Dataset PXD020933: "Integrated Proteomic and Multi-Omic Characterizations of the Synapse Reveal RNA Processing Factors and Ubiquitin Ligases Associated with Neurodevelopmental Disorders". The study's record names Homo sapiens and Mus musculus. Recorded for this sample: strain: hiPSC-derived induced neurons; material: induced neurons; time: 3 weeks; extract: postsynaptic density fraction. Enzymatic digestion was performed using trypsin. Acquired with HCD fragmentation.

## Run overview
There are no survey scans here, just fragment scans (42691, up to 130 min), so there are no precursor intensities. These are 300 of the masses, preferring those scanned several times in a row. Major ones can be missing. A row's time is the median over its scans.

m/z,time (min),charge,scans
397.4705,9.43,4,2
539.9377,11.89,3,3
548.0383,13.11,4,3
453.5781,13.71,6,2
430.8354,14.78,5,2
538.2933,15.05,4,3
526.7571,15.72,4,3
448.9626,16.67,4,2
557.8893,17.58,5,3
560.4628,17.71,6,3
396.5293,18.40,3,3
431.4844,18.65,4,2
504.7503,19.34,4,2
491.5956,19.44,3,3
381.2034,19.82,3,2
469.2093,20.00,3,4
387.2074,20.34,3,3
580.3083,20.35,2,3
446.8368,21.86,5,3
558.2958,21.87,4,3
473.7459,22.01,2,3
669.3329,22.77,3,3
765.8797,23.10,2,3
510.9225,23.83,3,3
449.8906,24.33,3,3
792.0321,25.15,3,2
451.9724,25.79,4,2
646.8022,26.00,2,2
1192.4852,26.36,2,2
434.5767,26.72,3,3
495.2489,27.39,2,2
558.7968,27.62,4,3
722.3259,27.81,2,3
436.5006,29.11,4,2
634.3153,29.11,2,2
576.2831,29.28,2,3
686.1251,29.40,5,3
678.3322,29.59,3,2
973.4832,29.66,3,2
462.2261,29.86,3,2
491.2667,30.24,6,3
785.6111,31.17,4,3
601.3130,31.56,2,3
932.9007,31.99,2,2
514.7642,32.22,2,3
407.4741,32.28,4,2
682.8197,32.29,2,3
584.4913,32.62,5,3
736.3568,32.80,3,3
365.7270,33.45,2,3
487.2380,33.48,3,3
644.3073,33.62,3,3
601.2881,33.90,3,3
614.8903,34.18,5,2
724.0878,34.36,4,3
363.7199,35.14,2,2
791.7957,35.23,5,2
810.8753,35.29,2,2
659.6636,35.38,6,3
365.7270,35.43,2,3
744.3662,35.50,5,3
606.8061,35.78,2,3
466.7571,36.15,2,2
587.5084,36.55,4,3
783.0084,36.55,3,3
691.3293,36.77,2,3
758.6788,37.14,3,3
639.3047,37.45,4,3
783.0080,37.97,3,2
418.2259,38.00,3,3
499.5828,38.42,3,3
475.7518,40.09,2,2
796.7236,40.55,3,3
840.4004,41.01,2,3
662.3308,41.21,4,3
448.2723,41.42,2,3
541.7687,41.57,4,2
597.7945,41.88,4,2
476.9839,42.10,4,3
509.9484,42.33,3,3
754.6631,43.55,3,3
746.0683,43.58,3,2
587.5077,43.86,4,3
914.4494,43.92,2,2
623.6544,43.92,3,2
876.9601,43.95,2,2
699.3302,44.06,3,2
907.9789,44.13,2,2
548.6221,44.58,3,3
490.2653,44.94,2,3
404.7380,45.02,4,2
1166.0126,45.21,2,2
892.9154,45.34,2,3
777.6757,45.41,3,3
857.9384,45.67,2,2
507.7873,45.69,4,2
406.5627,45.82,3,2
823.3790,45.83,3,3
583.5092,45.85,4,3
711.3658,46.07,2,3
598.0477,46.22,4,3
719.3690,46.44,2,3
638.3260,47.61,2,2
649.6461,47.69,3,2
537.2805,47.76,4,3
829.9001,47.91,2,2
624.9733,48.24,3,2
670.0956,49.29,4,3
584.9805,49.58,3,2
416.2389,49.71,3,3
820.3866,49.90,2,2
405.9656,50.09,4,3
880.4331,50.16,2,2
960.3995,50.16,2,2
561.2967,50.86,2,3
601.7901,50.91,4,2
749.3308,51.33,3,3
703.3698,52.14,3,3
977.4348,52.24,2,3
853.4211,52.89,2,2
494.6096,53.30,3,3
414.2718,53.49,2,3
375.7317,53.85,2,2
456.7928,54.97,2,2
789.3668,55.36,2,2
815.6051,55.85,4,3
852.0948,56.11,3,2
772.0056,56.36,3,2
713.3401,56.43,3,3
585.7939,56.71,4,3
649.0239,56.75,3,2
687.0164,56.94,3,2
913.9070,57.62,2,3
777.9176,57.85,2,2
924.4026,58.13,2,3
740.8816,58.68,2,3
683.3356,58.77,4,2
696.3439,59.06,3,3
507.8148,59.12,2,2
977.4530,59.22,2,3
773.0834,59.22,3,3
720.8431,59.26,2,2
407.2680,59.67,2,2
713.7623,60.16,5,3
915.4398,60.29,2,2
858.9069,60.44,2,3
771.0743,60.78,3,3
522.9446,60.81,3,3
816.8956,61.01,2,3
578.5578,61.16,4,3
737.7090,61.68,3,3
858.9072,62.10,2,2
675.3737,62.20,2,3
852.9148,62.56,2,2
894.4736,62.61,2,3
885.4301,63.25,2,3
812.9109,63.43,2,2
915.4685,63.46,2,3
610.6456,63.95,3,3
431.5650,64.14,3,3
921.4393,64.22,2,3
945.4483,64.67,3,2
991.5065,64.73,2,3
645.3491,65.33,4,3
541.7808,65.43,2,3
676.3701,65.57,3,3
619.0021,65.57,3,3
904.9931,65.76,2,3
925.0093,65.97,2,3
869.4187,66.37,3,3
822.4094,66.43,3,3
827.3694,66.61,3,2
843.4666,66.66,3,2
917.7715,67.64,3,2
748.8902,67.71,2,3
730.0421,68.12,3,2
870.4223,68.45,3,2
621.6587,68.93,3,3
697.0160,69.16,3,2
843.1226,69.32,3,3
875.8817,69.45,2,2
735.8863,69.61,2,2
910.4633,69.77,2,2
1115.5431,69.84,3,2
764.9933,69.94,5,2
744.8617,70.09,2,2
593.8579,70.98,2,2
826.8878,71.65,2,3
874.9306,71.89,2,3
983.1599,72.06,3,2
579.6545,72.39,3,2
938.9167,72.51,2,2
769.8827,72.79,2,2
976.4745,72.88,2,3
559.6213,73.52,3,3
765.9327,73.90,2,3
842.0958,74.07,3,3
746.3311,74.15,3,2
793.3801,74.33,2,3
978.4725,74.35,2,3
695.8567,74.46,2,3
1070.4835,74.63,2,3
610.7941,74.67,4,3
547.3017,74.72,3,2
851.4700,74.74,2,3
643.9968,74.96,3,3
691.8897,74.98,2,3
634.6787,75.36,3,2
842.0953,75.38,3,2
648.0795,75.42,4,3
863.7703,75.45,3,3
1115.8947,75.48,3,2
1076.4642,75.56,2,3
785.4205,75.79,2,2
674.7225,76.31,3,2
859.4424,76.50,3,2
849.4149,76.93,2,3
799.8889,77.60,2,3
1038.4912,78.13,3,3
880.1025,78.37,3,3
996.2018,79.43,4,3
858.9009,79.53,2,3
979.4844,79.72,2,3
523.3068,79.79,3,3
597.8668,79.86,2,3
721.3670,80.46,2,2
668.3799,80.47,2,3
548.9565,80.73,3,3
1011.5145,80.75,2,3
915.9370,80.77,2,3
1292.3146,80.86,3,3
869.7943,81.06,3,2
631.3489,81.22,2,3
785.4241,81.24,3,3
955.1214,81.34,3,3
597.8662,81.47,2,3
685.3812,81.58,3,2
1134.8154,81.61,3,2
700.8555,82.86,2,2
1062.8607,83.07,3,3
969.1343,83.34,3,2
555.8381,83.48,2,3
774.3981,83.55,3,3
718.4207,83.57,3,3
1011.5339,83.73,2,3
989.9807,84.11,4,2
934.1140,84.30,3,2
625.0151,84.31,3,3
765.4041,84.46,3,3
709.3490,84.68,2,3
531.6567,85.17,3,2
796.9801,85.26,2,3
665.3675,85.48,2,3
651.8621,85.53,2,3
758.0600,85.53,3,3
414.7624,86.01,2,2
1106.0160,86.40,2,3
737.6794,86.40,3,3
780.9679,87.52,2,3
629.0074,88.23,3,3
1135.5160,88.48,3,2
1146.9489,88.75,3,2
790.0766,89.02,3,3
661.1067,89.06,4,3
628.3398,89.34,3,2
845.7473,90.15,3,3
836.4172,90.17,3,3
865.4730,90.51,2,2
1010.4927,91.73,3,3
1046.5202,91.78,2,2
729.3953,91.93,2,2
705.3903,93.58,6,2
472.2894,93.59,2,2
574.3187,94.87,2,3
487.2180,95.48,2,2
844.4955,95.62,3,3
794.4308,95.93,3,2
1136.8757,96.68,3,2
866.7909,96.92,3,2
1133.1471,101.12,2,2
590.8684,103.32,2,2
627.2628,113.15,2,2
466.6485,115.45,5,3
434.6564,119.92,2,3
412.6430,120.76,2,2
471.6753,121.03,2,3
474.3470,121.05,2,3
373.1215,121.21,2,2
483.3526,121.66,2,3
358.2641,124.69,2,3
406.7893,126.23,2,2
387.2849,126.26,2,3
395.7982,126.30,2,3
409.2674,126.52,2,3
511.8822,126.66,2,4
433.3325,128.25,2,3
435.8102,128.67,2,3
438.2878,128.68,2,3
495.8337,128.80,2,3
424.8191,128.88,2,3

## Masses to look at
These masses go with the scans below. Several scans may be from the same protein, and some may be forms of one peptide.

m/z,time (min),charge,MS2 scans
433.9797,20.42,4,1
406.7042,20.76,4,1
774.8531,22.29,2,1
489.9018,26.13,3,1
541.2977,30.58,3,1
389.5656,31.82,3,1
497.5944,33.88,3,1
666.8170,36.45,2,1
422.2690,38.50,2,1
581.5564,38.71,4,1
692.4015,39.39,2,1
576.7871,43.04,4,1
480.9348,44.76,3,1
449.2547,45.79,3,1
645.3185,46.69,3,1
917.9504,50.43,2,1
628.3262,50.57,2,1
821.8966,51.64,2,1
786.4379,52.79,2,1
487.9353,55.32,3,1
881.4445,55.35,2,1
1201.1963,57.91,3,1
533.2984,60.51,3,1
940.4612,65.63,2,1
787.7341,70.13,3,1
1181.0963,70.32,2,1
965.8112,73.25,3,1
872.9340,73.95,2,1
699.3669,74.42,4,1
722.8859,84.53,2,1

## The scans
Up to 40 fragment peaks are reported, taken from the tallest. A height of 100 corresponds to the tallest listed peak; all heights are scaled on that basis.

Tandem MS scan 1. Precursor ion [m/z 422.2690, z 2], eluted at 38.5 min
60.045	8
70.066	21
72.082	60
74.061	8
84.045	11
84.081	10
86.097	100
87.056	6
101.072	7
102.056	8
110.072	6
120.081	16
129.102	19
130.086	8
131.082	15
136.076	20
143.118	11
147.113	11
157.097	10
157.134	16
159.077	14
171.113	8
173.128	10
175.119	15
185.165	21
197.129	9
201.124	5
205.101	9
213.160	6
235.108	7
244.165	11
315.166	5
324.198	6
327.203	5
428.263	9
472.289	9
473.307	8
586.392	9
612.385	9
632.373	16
Candidates:
* SAVLVNLK	99%
Peak annotations: 86.097 -> immonium L/I; 72.082 -> immonium V; 185.165 -> VL-CO internal; 129.102 -> y1-H2O; 131.082 -> a2; 159.077 -> b2; 143.118 -> AV-CO internal; 147.113 -> y1; 84.081 -> immonium K-NH3; 586.392 -> y5; 130.086 -> y1-NH3; 473.307 -> y4; 60.045 -> a1; 171.113 -> AV internal; 213.160 -> VL internal; 87.056 -> immonium N; 327.203 -> LVN internal

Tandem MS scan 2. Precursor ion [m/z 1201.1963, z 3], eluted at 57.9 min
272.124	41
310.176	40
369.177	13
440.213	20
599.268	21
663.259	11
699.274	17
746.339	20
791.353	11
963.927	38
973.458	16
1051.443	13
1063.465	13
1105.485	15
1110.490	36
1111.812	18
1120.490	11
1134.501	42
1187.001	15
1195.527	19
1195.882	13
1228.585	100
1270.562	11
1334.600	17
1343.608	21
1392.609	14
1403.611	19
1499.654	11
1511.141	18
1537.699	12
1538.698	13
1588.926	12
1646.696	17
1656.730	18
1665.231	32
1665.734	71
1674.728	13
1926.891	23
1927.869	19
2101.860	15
Candidates: unknown

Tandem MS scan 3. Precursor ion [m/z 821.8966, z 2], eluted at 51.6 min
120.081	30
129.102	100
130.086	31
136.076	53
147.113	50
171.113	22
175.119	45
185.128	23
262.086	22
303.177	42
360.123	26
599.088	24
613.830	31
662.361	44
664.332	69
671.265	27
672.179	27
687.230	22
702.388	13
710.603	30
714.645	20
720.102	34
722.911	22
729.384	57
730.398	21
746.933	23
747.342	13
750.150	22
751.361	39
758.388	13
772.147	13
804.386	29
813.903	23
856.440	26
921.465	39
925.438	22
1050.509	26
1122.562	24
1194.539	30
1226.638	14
Candidates:
* LATC(+57.02)FEVASPEYQK	90%
Peak annotations: 129.102 -> y1-H2O; 664.332 -> y5; 136.076 -> immonium Y; 147.113 -> y1; 751.361 -> y6; 921.465 -> y8; 130.086 -> y1-NH3; 120.081 -> immonium F; 804.386 -> y7-H2O; 1050.509 -> y9; 185.128 -> b2

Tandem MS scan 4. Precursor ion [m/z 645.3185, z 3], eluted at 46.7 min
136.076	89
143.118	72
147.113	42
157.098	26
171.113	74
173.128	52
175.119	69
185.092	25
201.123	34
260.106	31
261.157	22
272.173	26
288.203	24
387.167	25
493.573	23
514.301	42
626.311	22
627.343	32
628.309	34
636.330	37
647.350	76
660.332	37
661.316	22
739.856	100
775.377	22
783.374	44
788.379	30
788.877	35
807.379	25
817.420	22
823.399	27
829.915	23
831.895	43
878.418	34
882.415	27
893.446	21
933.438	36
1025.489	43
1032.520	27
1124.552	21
Candidates:
* AVTPSPEQVFAEC(+57.02)SQKR	99%
Peak annotations: 739.856 -> y12^2; 171.113 -> b2; 143.118 -> a2; 175.119 -> y1; 173.128 -> VT-CO internal; 783.374 -> y13^2; 1025.489 -> y8; 831.895 -> y14^2; 660.332 -> y5-H2O; 878.418 -> y7; 201.123 -> VT internal; 882.415 -> y15^2; 157.098 -> PS-CO internal; 807.379 -> y6; 185.092 -> PS internal; 661.316 -> y5-NH3; 1124.552 -> y9

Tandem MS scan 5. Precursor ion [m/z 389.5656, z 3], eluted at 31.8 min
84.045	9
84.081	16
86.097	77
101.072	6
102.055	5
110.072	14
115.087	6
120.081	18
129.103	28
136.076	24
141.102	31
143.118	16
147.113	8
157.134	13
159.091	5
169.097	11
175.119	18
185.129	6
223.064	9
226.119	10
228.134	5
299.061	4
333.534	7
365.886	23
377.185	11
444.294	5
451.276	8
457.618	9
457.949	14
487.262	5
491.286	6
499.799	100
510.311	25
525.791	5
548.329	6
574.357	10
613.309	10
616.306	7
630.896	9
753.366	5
Candidates:
* APPQFVVRPR	90%
Peak annotations: 499.799 -> y8^2; 141.102 -> a2; 510.311 -> y4-NH3; 365.886 -> y9^3; 175.119 -> y1; 120.081 -> immonium F; 377.185 -> b4-NH3; 169.097 -> b2; 84.045 -> immonium Q-NH3; 451.276 -> y7^2; 333.534 -> y8^3; 548.329 -> y9^2; 101.072 -> immonium Q; 491.286 -> y8-NH3^2

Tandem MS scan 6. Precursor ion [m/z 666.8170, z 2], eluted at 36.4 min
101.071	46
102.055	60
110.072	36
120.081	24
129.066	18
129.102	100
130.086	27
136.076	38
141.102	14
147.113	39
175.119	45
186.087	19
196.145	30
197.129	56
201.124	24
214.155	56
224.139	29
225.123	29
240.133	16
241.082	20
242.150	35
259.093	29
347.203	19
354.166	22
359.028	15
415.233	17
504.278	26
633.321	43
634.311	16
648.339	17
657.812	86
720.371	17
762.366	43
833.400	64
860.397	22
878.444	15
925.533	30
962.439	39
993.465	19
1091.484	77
Candidates:
* QLEAEEDELTR	60%
* QELAEEDELTR	15%
Peak annotations, taking the likeliest candidate: 657.812 -> p-H2O^2; 1091.484 -> y9; 102.055 -> immonium E; 214.155 -> a2; 101.071 -> a1; 175.119 -> y1; 633.321 -> y5; 762.366 -> y6; 962.439 -> y8; 242.150 -> b2; 225.123 -> b2-NH3; 224.139 -> b2-H2O; 354.166 -> b3-NH3

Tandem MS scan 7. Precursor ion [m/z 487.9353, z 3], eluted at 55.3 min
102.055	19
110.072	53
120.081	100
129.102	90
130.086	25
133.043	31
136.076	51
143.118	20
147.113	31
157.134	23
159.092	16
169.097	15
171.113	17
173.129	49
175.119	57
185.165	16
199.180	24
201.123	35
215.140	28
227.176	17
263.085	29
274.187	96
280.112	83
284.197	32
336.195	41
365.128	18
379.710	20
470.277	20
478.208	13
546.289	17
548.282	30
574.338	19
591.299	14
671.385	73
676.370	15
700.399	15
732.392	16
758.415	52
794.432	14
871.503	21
Candidates:
* C(+57.02)FGLLLSPGKDVR	99%
Peak annotations: 120.081 -> immonium F; 274.187 -> y2; 280.112 -> a2; 671.385 -> y6; 175.119 -> y1; 758.415 -> y7; 173.129 -> LS-CO internal; 336.195 -> y6^2; 201.123 -> LS internal; 284.197 -> GLL internal; 133.043 -> a1; 199.180 -> LL-CO internal; 871.503 -> y8; 143.118 -> GL-CO internal; 379.710 -> y7^2; 574.338 -> y5; 365.128 -> b3; 171.113 -> GL internal; 227.176 -> LL internal; 591.299 -> b5; 478.208 -> b4

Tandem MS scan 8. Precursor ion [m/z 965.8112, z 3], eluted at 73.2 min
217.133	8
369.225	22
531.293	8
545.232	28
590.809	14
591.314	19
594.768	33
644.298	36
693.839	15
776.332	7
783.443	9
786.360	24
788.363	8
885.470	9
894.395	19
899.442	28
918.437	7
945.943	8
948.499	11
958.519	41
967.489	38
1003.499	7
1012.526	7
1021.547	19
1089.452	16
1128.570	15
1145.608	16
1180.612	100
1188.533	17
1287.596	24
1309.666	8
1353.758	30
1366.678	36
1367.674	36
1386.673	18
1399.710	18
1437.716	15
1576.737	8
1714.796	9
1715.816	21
Candidates:
* DDFRQNPTDVVVAAGEPAILEC(+57.02)QPPR at M+1	99%
Peak annotations: 1180.612 -> y10; 1367.674 -> y12 M+1; 1366.678 -> y12; 644.298 -> b11^2; 594.768 -> b10^2; 545.232 -> b9^2; 899.442 -> y7; 1287.596 -> b11; 786.360 -> y6; 369.225 -> y3; 591.314 -> y10^2 M+1; 1386.673 -> b12; 1188.533 -> b10; 1089.452 -> b9; 1437.716 -> y13; 693.839 -> b12^2; 590.809 -> y10^2; 1714.796 -> b16; 1309.666 -> y11; 776.332 -> b6; 1012.526 -> y8

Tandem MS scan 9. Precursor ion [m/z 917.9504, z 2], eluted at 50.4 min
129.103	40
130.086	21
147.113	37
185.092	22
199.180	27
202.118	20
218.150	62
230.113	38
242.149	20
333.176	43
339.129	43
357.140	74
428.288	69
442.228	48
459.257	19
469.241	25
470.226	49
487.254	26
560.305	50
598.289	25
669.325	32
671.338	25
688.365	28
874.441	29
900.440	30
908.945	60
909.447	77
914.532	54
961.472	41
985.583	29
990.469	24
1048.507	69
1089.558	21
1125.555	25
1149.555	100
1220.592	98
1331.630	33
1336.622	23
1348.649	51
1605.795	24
Candidates:
* QTSGLQATSSWQNLDAK	99%
Peak annotations: 1149.555 -> y10; 1220.592 -> y11; 909.447 -> p-NH3^2; 357.140 -> b4-NH3; 1048.507 -> y9; 218.150 -> y2; 908.945 -> p-H2O^2; 1348.649 -> y12; 560.305 -> y5; 470.226 -> b5-NH3; 333.176 -> y3; 961.472 -> b10; 129.103 -> y1-H2O; 230.113 -> b2; 147.113 -> y1; 1331.630 -> y12-NH3; 669.325 -> b7-NH3; 874.441 -> b9; 688.365 -> y6; 487.254 -> b5; 671.338 -> y6-NH3; 469.241 -> b5-H2O; 598.289 -> b6-NH3; 1605.795 -> y15; 130.086 -> y1-NH3; 202.118 -> a2; 242.149 -> LQ internal; 459.257 -> a5

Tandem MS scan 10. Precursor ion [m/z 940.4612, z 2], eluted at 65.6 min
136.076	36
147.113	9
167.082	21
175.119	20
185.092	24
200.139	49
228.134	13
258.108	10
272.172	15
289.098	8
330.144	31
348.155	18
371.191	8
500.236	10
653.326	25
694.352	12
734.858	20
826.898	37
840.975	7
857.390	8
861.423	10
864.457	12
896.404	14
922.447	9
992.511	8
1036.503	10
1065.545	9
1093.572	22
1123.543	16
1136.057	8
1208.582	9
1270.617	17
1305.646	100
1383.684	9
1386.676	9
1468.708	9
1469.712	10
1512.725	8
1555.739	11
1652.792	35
Candidates:
* NIPSYPDTQAVNEYLR	99%
Peak annotations: 1305.646 -> y11; 200.139 -> a2; 826.898 -> y14^2; 136.076 -> immonium Y; 1652.792 -> y14; 330.144 -> PSY-H2O internal; 653.326 -> y11^2; 185.092 -> PS internal; 1093.572 -> y9; 167.082 -> PS-H2O internal; 734.858 -> y12^2; 175.119 -> y1; 348.155 -> PSY internal; 228.134 -> b2; 864.457 -> y7; 694.352 -> y5; 1555.739 -> y13; 1469.712 -> y12 M+1; 1468.708 -> y12; 1208.582 -> y10; 992.511 -> y8

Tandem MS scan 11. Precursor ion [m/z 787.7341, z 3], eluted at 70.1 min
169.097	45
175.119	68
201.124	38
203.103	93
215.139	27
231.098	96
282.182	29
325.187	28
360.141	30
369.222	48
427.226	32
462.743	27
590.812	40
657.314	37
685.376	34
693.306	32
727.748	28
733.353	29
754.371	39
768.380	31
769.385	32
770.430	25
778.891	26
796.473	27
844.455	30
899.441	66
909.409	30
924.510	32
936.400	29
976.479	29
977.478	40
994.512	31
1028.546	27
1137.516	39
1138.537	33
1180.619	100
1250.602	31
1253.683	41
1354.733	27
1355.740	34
Candidates:
* QNPTDVVVAAGEPAILEC(+57.02)QPPR	90%
Peak annotations: 1180.619 -> y10; 175.119 -> y1; 899.441 -> y7; 369.222 -> y3; 590.812 -> y10^2; 754.371 -> b7; 657.314 -> y5; 994.512 -> y8-H2O; 282.182 -> PAI internal

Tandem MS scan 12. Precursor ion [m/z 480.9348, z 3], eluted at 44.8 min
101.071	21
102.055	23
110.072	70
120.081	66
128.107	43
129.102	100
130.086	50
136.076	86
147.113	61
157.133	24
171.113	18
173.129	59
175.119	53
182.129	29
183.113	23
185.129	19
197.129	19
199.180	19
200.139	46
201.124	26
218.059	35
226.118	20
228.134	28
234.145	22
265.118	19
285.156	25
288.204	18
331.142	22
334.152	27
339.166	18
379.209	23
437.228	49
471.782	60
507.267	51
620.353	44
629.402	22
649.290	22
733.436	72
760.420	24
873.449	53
Candidates:
* LGNLAVPADEKWK	90%
Peak annotations: 129.102 -> y1-H2O; 147.113 -> y1; 873.449 -> y7; 130.086 -> y1-NH3; 437.228 -> y7^2; 285.156 -> b3; 102.055 -> immonium E; 171.113 -> b2
Another precursor seems to contribute: QVIIQGFR [z=2] - 175.119 -> y1; 228.134 -> b2; 379.209 -> y3; 507.267 -> y4; 620.353 -> y5; 733.436 -> y6

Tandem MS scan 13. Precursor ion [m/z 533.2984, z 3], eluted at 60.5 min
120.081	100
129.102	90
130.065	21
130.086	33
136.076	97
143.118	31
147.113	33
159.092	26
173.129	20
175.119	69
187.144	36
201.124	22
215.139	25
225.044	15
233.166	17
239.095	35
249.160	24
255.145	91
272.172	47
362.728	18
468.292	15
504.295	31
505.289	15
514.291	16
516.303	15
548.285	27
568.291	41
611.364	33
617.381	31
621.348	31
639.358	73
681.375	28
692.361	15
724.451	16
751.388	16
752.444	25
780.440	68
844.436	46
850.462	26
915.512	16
Candidates:
* GLRPNTIYLFM(+15.99)VR at M+2	90%
Peak annotations: 120.081 -> immonium F; 136.076 -> immonium Y; 639.358 -> b6; 175.119 -> y1; 780.440 -> y6-CH4SO; 844.436 -> y6; 568.291 -> y4; 611.364 -> a6; 143.118 -> a2; 621.348 -> b6-H2O; 504.295 -> y4-CH4SO; 617.381 -> y5-CH4SO; 681.375 -> y5; 752.444 -> b7; 915.512 -> b8; 724.451 -> a7

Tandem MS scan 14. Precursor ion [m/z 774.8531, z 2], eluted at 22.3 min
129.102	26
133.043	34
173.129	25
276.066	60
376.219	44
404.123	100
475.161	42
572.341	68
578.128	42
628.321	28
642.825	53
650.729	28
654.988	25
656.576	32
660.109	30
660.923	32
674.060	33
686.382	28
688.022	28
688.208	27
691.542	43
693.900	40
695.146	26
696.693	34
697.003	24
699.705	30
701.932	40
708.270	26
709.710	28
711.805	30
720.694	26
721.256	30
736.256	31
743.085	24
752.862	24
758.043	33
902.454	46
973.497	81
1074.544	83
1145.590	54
Candidates:
* C(+57.02)DQATAESNPVTQK	99%
Peak annotations: 404.123 -> b3; 1074.544 -> y10; 973.497 -> y9; 572.341 -> y5; 276.066 -> b2; 1145.590 -> y11; 902.454 -> y8; 376.219 -> y3; 475.161 -> b4; 133.043 -> a1; 628.321 -> y12-H2O^2; 686.382 -> y6; 129.102 -> y1-H2O

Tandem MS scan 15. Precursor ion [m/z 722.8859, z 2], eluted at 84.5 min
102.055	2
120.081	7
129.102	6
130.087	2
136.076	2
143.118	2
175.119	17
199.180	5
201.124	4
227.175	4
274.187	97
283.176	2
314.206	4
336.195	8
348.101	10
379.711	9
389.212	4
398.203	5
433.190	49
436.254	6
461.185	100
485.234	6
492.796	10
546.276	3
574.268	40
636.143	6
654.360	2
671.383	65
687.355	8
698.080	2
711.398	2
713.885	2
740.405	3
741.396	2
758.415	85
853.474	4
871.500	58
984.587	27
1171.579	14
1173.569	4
Against scan 7, this peptide measures about 17.03 Da lighter. Shared peaks include scan 7's y1, y2, y6, y6^2, y7, y7^2 and y8. Shifted by that mass: scan 7's b3 to 348.101, b4 to 461.185, b5 to 574.268.
Candidates:
* C(+39.99)FGLLLSPGKDVR	70%
Peak annotations: 461.185 -> b4; 274.187 -> y2; 758.415 -> y7; 671.383 -> y6; 871.500 -> y8; 433.190 -> a4; 574.268 -> b5; 984.587 -> y9; 175.119 -> y1; 1171.579 -> b11; 492.796 -> y9^2; 348.101 -> b3; 379.711 -> y7^2; 336.195 -> y6^2; 687.355 -> b6; 120.081 -> immonium F; 436.254 -> y8^2; 398.203 -> PGKD internal; 199.180 -> LL-CO internal; 389.212 -> y3; 314.206 -> LLS internal; 227.175 -> LL internal; 201.124 -> LS internal; 546.276 -> a5; 740.405 -> y7-H2O; 713.885 -> p-H2O^2; 741.396 -> y7-NH3; 283.176 -> PGK internal; 654.360 -> y6-NH3

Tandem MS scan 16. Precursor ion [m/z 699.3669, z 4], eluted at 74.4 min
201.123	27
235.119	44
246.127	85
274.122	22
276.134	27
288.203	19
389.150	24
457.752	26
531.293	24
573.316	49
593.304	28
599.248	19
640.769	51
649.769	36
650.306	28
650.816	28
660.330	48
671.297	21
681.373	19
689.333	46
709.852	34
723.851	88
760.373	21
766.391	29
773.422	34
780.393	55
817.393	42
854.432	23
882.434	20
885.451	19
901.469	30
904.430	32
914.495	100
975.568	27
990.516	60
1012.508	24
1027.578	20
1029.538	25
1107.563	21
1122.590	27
Candidates:
* SLC(+57.02)TYFSDKDPGGLLLLPEKNDLAK	60%
Peak annotations: 914.495 -> y8; 201.123 -> b2; 457.752 -> y8^2; 1027.578 -> y9
Another precursor seems to contribute: SGAFGHLFRPDNFIFGQSGAGNNWAK [z=4] - 689.333 -> y6; 760.373 -> y7; 817.393 -> y8; 904.430 -> y9

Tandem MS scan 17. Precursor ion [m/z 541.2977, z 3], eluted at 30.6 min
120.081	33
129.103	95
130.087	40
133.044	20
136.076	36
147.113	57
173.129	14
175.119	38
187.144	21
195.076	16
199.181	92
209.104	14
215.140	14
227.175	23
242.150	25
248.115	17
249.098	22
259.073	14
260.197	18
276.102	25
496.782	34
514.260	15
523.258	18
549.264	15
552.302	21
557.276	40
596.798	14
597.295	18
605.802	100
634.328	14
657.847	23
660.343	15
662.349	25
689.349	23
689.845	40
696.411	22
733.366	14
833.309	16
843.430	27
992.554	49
Candidates:
* LLQM(+15.99)QPAQHGEIIK	99%
Peak annotations: 129.103 -> y1-H2O; 199.181 -> a2; 147.113 -> y1; 992.554 -> y9; 130.087 -> y1-NH3; 689.845 -> y12-NH3^2; 496.782 -> y9^2; 276.102 -> QM(+15.99) internal; 242.150 -> LQ internal; 689.349 -> y12-H2O^2; 227.175 -> b2; 696.411 -> y6; 187.144 -> y3^2; 552.302 -> y10-NH3^2; 260.197 -> y2; 634.328 -> y11^2

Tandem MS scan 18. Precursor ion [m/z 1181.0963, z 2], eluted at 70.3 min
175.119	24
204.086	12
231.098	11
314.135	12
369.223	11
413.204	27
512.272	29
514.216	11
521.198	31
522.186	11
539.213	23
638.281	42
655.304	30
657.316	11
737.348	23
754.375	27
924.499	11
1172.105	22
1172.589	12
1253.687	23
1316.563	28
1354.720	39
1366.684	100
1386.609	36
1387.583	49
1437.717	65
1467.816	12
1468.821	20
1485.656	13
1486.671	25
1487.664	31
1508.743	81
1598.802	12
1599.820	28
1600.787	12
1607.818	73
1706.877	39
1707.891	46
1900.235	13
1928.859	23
The same neutral mass as scan 11, at another charge and at about the same time. Shared peaks include that scan's b7, y1, y3 and y5.
Candidates:
* QNPTDVVVAAGEPAILEC(+57.02)QPPR	90%
Peak annotations: 1366.684 -> y12; 1508.743 -> y14; 1607.818 -> y15; 1437.717 -> y13; 1707.891 -> y16 M+1; 638.281 -> b6-NH3; 1706.877 -> y16; 655.304 -> b6; 512.272 -> PTDVV internal; 413.204 -> PTDV internal; 754.375 -> b7; 175.119 -> y1; 737.348 -> b7-NH3; 539.213 -> b5-NH3; 1172.105 -> p-H2O^2; 314.135 -> PTD internal; 1172.589 -> p-NH3^2; 657.316 -> y5; 369.223 -> y3

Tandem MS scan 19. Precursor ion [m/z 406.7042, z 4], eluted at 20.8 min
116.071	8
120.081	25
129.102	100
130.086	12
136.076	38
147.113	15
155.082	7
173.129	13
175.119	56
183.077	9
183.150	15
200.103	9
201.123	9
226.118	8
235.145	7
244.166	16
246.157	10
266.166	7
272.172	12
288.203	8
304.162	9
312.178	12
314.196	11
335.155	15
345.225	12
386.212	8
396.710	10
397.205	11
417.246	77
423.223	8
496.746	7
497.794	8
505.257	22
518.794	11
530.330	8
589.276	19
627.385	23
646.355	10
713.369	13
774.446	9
Candidates:
* RSKPDEGSYVC(+57.02)VAR	90%
Peak annotations: 175.119 -> y1; 136.076 -> immonium Y; 505.257 -> y4; 345.225 -> y3; 246.157 -> y2; 235.145 -> b4^2

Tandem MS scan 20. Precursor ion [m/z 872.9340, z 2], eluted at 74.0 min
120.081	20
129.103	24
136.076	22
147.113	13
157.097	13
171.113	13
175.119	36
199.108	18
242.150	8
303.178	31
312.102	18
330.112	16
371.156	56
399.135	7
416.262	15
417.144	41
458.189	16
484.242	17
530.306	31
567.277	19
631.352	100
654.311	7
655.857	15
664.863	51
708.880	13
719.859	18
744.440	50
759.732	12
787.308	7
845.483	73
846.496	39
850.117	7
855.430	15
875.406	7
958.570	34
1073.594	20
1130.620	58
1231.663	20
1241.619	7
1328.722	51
Candidates:
* C(+39.99)SVSPTGDLTITNIQR	70%
Peak annotations: 631.352 -> y5; 845.483 -> y7; 1130.620 -> y10; 371.156 -> PTGD internal; 664.863 -> y12^2; 1328.722 -> y12; 744.440 -> y6; 417.144 -> b4; 175.119 -> y1; 958.570 -> y8; 303.178 -> y2; 530.306 -> y4; 1231.663 -> y11; 1073.594 -> y9; 312.102 -> b3-H2O; 199.108 -> PT internal; 484.242 -> PTGDL internal; 330.112 -> b3; 655.857 -> y12-H2O^2; 416.262 -> y3; 171.113 -> PT-CO internal; 242.150 -> IQ internal; 399.135 -> b4-H2O

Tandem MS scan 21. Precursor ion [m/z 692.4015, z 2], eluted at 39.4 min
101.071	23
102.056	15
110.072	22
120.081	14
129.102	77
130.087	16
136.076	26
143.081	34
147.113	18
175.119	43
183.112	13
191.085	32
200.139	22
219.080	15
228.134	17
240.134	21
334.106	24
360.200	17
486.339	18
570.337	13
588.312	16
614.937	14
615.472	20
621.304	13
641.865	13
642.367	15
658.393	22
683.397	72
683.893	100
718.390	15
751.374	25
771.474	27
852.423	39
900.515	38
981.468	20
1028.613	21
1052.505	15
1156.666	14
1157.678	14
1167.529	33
Candidates:
* QVQKELGDVLVR	99%
Peak annotations: 683.893 -> p-NH3^2; 683.397 -> p-H2O^2; 175.119 -> y1; 900.515 -> y8; 771.474 -> y7; 101.071 -> a1; 658.393 -> y6; 200.139 -> a2; 1028.613 -> y9; 486.339 -> y4; 228.134 -> b2; 102.056 -> immonium E; 1157.678 -> y10 M+1; 1156.666 -> y10

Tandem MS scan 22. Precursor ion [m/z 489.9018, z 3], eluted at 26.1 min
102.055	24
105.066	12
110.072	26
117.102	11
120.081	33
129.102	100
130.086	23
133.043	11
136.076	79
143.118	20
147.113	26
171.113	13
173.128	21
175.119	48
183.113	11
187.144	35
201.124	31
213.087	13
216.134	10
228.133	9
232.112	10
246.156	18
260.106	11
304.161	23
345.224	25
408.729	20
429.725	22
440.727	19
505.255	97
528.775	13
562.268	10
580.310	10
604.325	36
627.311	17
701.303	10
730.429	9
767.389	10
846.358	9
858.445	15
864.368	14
Compared with scan 19, this peptide measures about 156.10 Da lighter. The peaks in common include scan 19's y1, y2, y3 and y4.
Candidates:
* SKPDEGSYVC(+57.02)VAR	98%
Peak annotations: 505.255 -> y4; 136.076 -> immonium Y; 175.119 -> y1; 604.325 -> y5; 345.224 -> y3; 102.055 -> immonium E; 246.156 -> y2; 864.368 -> b8; 133.043 -> immonium C(cam); 767.389 -> y6; 216.134 -> b2; 846.358 -> b8-H2O

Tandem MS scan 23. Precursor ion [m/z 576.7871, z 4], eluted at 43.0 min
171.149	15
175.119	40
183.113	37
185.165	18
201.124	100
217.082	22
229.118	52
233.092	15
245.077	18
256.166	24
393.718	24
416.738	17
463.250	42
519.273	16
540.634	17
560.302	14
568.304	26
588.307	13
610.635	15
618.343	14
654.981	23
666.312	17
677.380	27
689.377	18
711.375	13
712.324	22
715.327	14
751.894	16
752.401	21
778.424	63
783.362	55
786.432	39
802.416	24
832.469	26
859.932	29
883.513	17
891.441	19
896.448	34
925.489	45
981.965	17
Candidates:
* EVLDEDTDEEKETLKNQLR	90%
Peak annotations: 201.124 -> a2; 229.118 -> b2; 463.250 -> y11^3; 175.119 -> y1; 859.932 -> y14^2; 802.416 -> y13^2; 654.981 -> y16^3; 752.401 -> y12^2 M+1; 981.965 -> y16^2; 751.894 -> y12^2
Another precursor seems to contribute: AGDKDDITEPAVC(+57.02)ALR [z=3] - 519.273 -> y4; 618.343 -> y5; 689.377 -> y6; 715.327 -> b7; 786.432 -> y7

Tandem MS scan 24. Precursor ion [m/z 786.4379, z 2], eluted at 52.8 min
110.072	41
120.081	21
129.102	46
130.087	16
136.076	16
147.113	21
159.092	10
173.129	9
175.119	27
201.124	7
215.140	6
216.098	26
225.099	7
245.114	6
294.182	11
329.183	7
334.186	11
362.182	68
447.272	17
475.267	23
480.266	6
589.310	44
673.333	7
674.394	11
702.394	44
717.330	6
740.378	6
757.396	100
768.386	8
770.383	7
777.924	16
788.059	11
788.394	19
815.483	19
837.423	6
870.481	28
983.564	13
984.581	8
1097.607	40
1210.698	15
Candidates:
* SPRPFATLLEERR	90%
Peak annotations: 757.396 -> b7; 589.310 -> y4; 702.394 -> y5; 870.481 -> b8; 175.119 -> y1; 120.081 -> immonium F; 815.483 -> y6; 777.924 -> p-NH3^2; 983.564 -> b9; 740.378 -> b7-NH3

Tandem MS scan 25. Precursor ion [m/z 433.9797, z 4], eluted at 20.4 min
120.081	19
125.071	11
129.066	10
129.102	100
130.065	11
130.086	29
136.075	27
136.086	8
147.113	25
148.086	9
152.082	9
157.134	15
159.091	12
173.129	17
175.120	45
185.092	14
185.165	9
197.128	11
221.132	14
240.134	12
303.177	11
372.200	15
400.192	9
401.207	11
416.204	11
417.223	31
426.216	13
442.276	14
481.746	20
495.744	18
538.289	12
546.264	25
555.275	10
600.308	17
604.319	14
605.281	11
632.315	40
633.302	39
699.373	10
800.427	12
Candidates:
* NRTPYVTTTVSAHSAK	90%
Peak annotations: 129.102 -> y1-H2O; 632.315 -> b5; 130.086 -> y1-NH3; 136.075 -> immonium Y; 147.113 -> y1; 600.308 -> y6; 372.200 -> b3; 604.319 -> a5; 800.427 -> y8; 699.373 -> y7; 148.086 -> y4^3

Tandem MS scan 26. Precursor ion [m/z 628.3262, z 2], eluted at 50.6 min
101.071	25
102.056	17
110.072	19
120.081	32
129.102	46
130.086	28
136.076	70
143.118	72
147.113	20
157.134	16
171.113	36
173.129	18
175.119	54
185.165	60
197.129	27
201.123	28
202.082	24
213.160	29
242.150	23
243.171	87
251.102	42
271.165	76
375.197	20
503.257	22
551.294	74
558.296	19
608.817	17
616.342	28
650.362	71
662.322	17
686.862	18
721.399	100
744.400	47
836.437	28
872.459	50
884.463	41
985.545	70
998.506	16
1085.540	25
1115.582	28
Candidates:
* GLSNYAVTFQR	99%
Peak annotations: 721.399 -> y6; 551.294 -> y4; 143.118 -> a2; 650.362 -> y5; 136.076 -> immonium Y; 175.119 -> y1; 884.463 -> y7; 171.113 -> b2; 120.081 -> immonium F; 1085.540 -> y9; 101.071 -> immonium Q; 998.506 -> y8

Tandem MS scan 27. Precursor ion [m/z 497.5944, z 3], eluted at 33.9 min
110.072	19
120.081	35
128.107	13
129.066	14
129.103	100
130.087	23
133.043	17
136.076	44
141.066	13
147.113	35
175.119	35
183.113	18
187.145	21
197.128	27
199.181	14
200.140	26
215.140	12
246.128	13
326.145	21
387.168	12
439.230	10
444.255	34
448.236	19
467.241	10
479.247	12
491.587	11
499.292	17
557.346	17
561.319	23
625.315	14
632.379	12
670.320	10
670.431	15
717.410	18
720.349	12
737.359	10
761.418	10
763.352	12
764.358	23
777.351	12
Candidates:
* QIC(+57.02)SQLSERLEK	90%
Peak annotations: 129.103 -> y1-H2O; 147.113 -> y1; 130.087 -> y1-NH3; 133.043 -> immonium C(cam); 625.315 -> y10^2; 491.587 -> p-H2O^3; 761.418 -> y6

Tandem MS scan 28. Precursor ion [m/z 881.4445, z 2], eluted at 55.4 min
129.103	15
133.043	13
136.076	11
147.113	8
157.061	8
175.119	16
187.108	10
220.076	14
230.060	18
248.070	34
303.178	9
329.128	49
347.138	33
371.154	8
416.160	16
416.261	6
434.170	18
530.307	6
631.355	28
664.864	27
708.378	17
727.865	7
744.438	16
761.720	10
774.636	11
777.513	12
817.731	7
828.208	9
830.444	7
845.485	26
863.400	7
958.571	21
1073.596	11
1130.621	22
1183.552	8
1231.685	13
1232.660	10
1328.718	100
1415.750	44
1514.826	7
Candidates:
* C(+57.02)SVSPTGDLTITNIQR	99%
Peak annotations: 1328.718 -> y12; 329.128 -> b3-H2O; 1415.750 -> y13; 248.070 -> b2; 347.138 -> b3; 631.355 -> y5; 664.864 -> y12^2; 845.485 -> y7; 1130.621 -> y10; 958.571 -> y8; 434.170 -> b4; 230.060 -> b2-H2O; 708.378 -> y13^2; 416.160 -> b4-H2O; 175.119 -> y1; 744.438 -> y6; 220.076 -> a2; 133.043 -> a1; 1073.596 -> y9; 187.108 -> SV internal; 303.178 -> y2; 371.154 -> PTGD internal; 1514.826 -> y14; 530.307 -> y4; 416.261 -> y3

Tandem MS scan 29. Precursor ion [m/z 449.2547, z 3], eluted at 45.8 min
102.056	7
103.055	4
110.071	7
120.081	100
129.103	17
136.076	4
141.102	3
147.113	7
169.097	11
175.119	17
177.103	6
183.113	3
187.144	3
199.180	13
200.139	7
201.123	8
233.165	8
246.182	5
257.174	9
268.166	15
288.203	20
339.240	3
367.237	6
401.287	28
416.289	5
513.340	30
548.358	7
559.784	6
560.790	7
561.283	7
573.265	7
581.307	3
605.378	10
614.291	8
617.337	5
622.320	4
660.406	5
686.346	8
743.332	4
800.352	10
Candidates:
* GKNASDLFPAVVK	99%
Peak annotations: 120.081 -> immonium F; 513.340 -> y5; 129.103 -> y1-H2O; 268.166 -> PAV internal; 169.097 -> b2-NH3; 257.174 -> y5^2; 686.346 -> b7; 147.113 -> y1; 573.265 -> b6; 367.237 -> PAVV internal; 177.103 -> b4-H2O^2; 660.406 -> y6; 416.289 -> y4; 246.182 -> y2
Another precursor seems to contribute: NIRDDEGFIIR [z=3] - 175.119 -> y1; 288.203 -> y2; 401.287 -> y3; 548.358 -> y4; 605.378 -> y5; 614.291 -> b5; 743.332 -> b6; 800.352 -> b7

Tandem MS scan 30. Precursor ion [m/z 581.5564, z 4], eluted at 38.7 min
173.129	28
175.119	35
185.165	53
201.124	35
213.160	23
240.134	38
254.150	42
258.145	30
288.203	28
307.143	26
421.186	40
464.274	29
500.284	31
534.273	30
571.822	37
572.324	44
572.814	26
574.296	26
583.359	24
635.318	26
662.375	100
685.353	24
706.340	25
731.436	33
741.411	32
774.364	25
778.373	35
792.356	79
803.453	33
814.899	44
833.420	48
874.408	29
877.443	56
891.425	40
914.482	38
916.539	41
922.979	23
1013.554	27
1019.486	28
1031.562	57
Candidates:
* IVEHPSDVIVSKGEPTTLNC(+57.02)K	99%
Peak annotations: 877.443 -> b8; 185.165 -> a2; 833.420 -> y7; 421.186 -> y3; 240.134 -> b4^2; 778.373 -> b7; 534.273 -> y4; 1019.486 -> y9; 574.296 -> y10^2; 307.143 -> y2; 635.318 -> y5; 922.979 -> y17^2; 213.160 -> b2

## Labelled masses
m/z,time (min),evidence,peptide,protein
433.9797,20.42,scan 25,NRTPYVTTTVSAHSAK,TUBGCP2
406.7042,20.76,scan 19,RSKPDEGSYVC(+57.02)VAR,ROBO2
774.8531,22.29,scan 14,C(+57.02)DQATAESNPVTQK,ZZEF1
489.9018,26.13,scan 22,SKPDEGSYVC(+57.02)VAR,ROBO2
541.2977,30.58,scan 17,LLQM(+15.99)QPAQHGEIIK,AP3B2 (or a close relative)
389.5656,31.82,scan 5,APPQFVVRPR,ROBO2
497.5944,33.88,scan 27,QIC(+57.02)SQLSERLEK,RABGAP1
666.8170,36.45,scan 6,QLEAEEDELTR (uncertain),-
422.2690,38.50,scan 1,SAVLVNLK,ROBO2
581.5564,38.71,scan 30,IVEHPSDVIVSKGEPTTLNC(+57.02)K,ROBO2
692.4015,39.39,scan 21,QVQKELGDVLVR,ROBO2
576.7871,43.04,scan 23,EVLDEDTDEEKETLKNQLR,RABGAP1
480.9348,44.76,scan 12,LGNLAVPADEKWK,ALS2
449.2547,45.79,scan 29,GKNASDLFPAVVK,AP3B2
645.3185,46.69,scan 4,AVTPSPEQVFAEC(+57.02)SQKR,ZZEF1
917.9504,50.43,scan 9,QTSGLQATSSWQNLDAK,ROBO2
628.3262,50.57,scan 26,GLSNYAVTFQR,ROBO2
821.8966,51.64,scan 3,LATC(+57.02)FEVASPEYQK,ALS2
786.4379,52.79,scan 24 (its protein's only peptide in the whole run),SPRPFATLLEERR,Uncharacterized protein (Q9CRH7) (rests on one peptide)
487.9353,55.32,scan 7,C(+57.02)FGLLLSPGKDVR,RABGAP1
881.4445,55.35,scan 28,C(+57.02)SVSPTGDLTITNIQR,ROBO2
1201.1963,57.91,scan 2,unknown,-
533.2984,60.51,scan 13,GLRPNTIYLFM(+15.99)VR at M+2,ROBO2
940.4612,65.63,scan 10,NIPSYPDTQAVNEYLR,ALS2
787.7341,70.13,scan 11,QNPTDVVVAAGEPAILEC(+57.02)QPPR,ROBO2
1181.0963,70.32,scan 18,QNPTDVVVAAGEPAILEC(+57.02)QPPR,ROBO2
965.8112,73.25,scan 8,DDFRQNPTDVVVAAGEPAILEC(+57.02)QPPR at M+1,ROBO2
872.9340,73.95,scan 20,C(+39.99)SVSPTGDLTITNIQR (uncertain),"ROBO2, if the peptide is right"
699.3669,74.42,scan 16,SLC(+57.02)TYFSDKDPGGLLLLPEKNDLAK (uncertain),"ZZEF1, if the peptide is right"
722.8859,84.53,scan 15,C(+39.99)FGLLLSPGKDVR (uncertain),"RABGAP1, if the peptide is right"

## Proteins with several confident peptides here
- Scans 1, 5, 8, 9, 11, 13, 18, 19, 21, 22, 26, 28 and 30: 12 peptides of Roundabout homolog 2 (ROBO2, Q9HCK4). These scans cover residues 33-53, 100-113, 133-158, 312-321, 368-383, 584-596, 629-640, 674-690, 696-703 and 889-899 of its 1378 residues. Scan 20 may belong here too.
- Scans 3, 10 and 12: 3 peptides of Alsin (ALS2, Q96Q42). These scans cover residues 335-350, 854-867 and 1282-1294 of its 1657 residues.
- Scans 4 and 14: 2 peptides of Zinc finger ZZ-type and EF-hand domain-containing protein 1 (ZZEF1, O43149). These scans cover residues 2072-2088 and 2553-2566 of its 2961 residues. Scan 16 may belong here too.
- Scans 7, 23 and 27: 3 peptides of Rab GTPase-activating protein 1 (RABGAP1, Q9Y3P9). These scans cover residues 346-358, 939-950 and 990-1008 of its 1069 residues. Scan 15 may belong here too.
- Scans 17 and 29: 2 peptides of AP-3 complex subunit beta-2 (AP3B2, Q13367). These scans cover residues 68-80 and 473-486 of its 1082 residues. 1 of the peptides could also come from a close relative.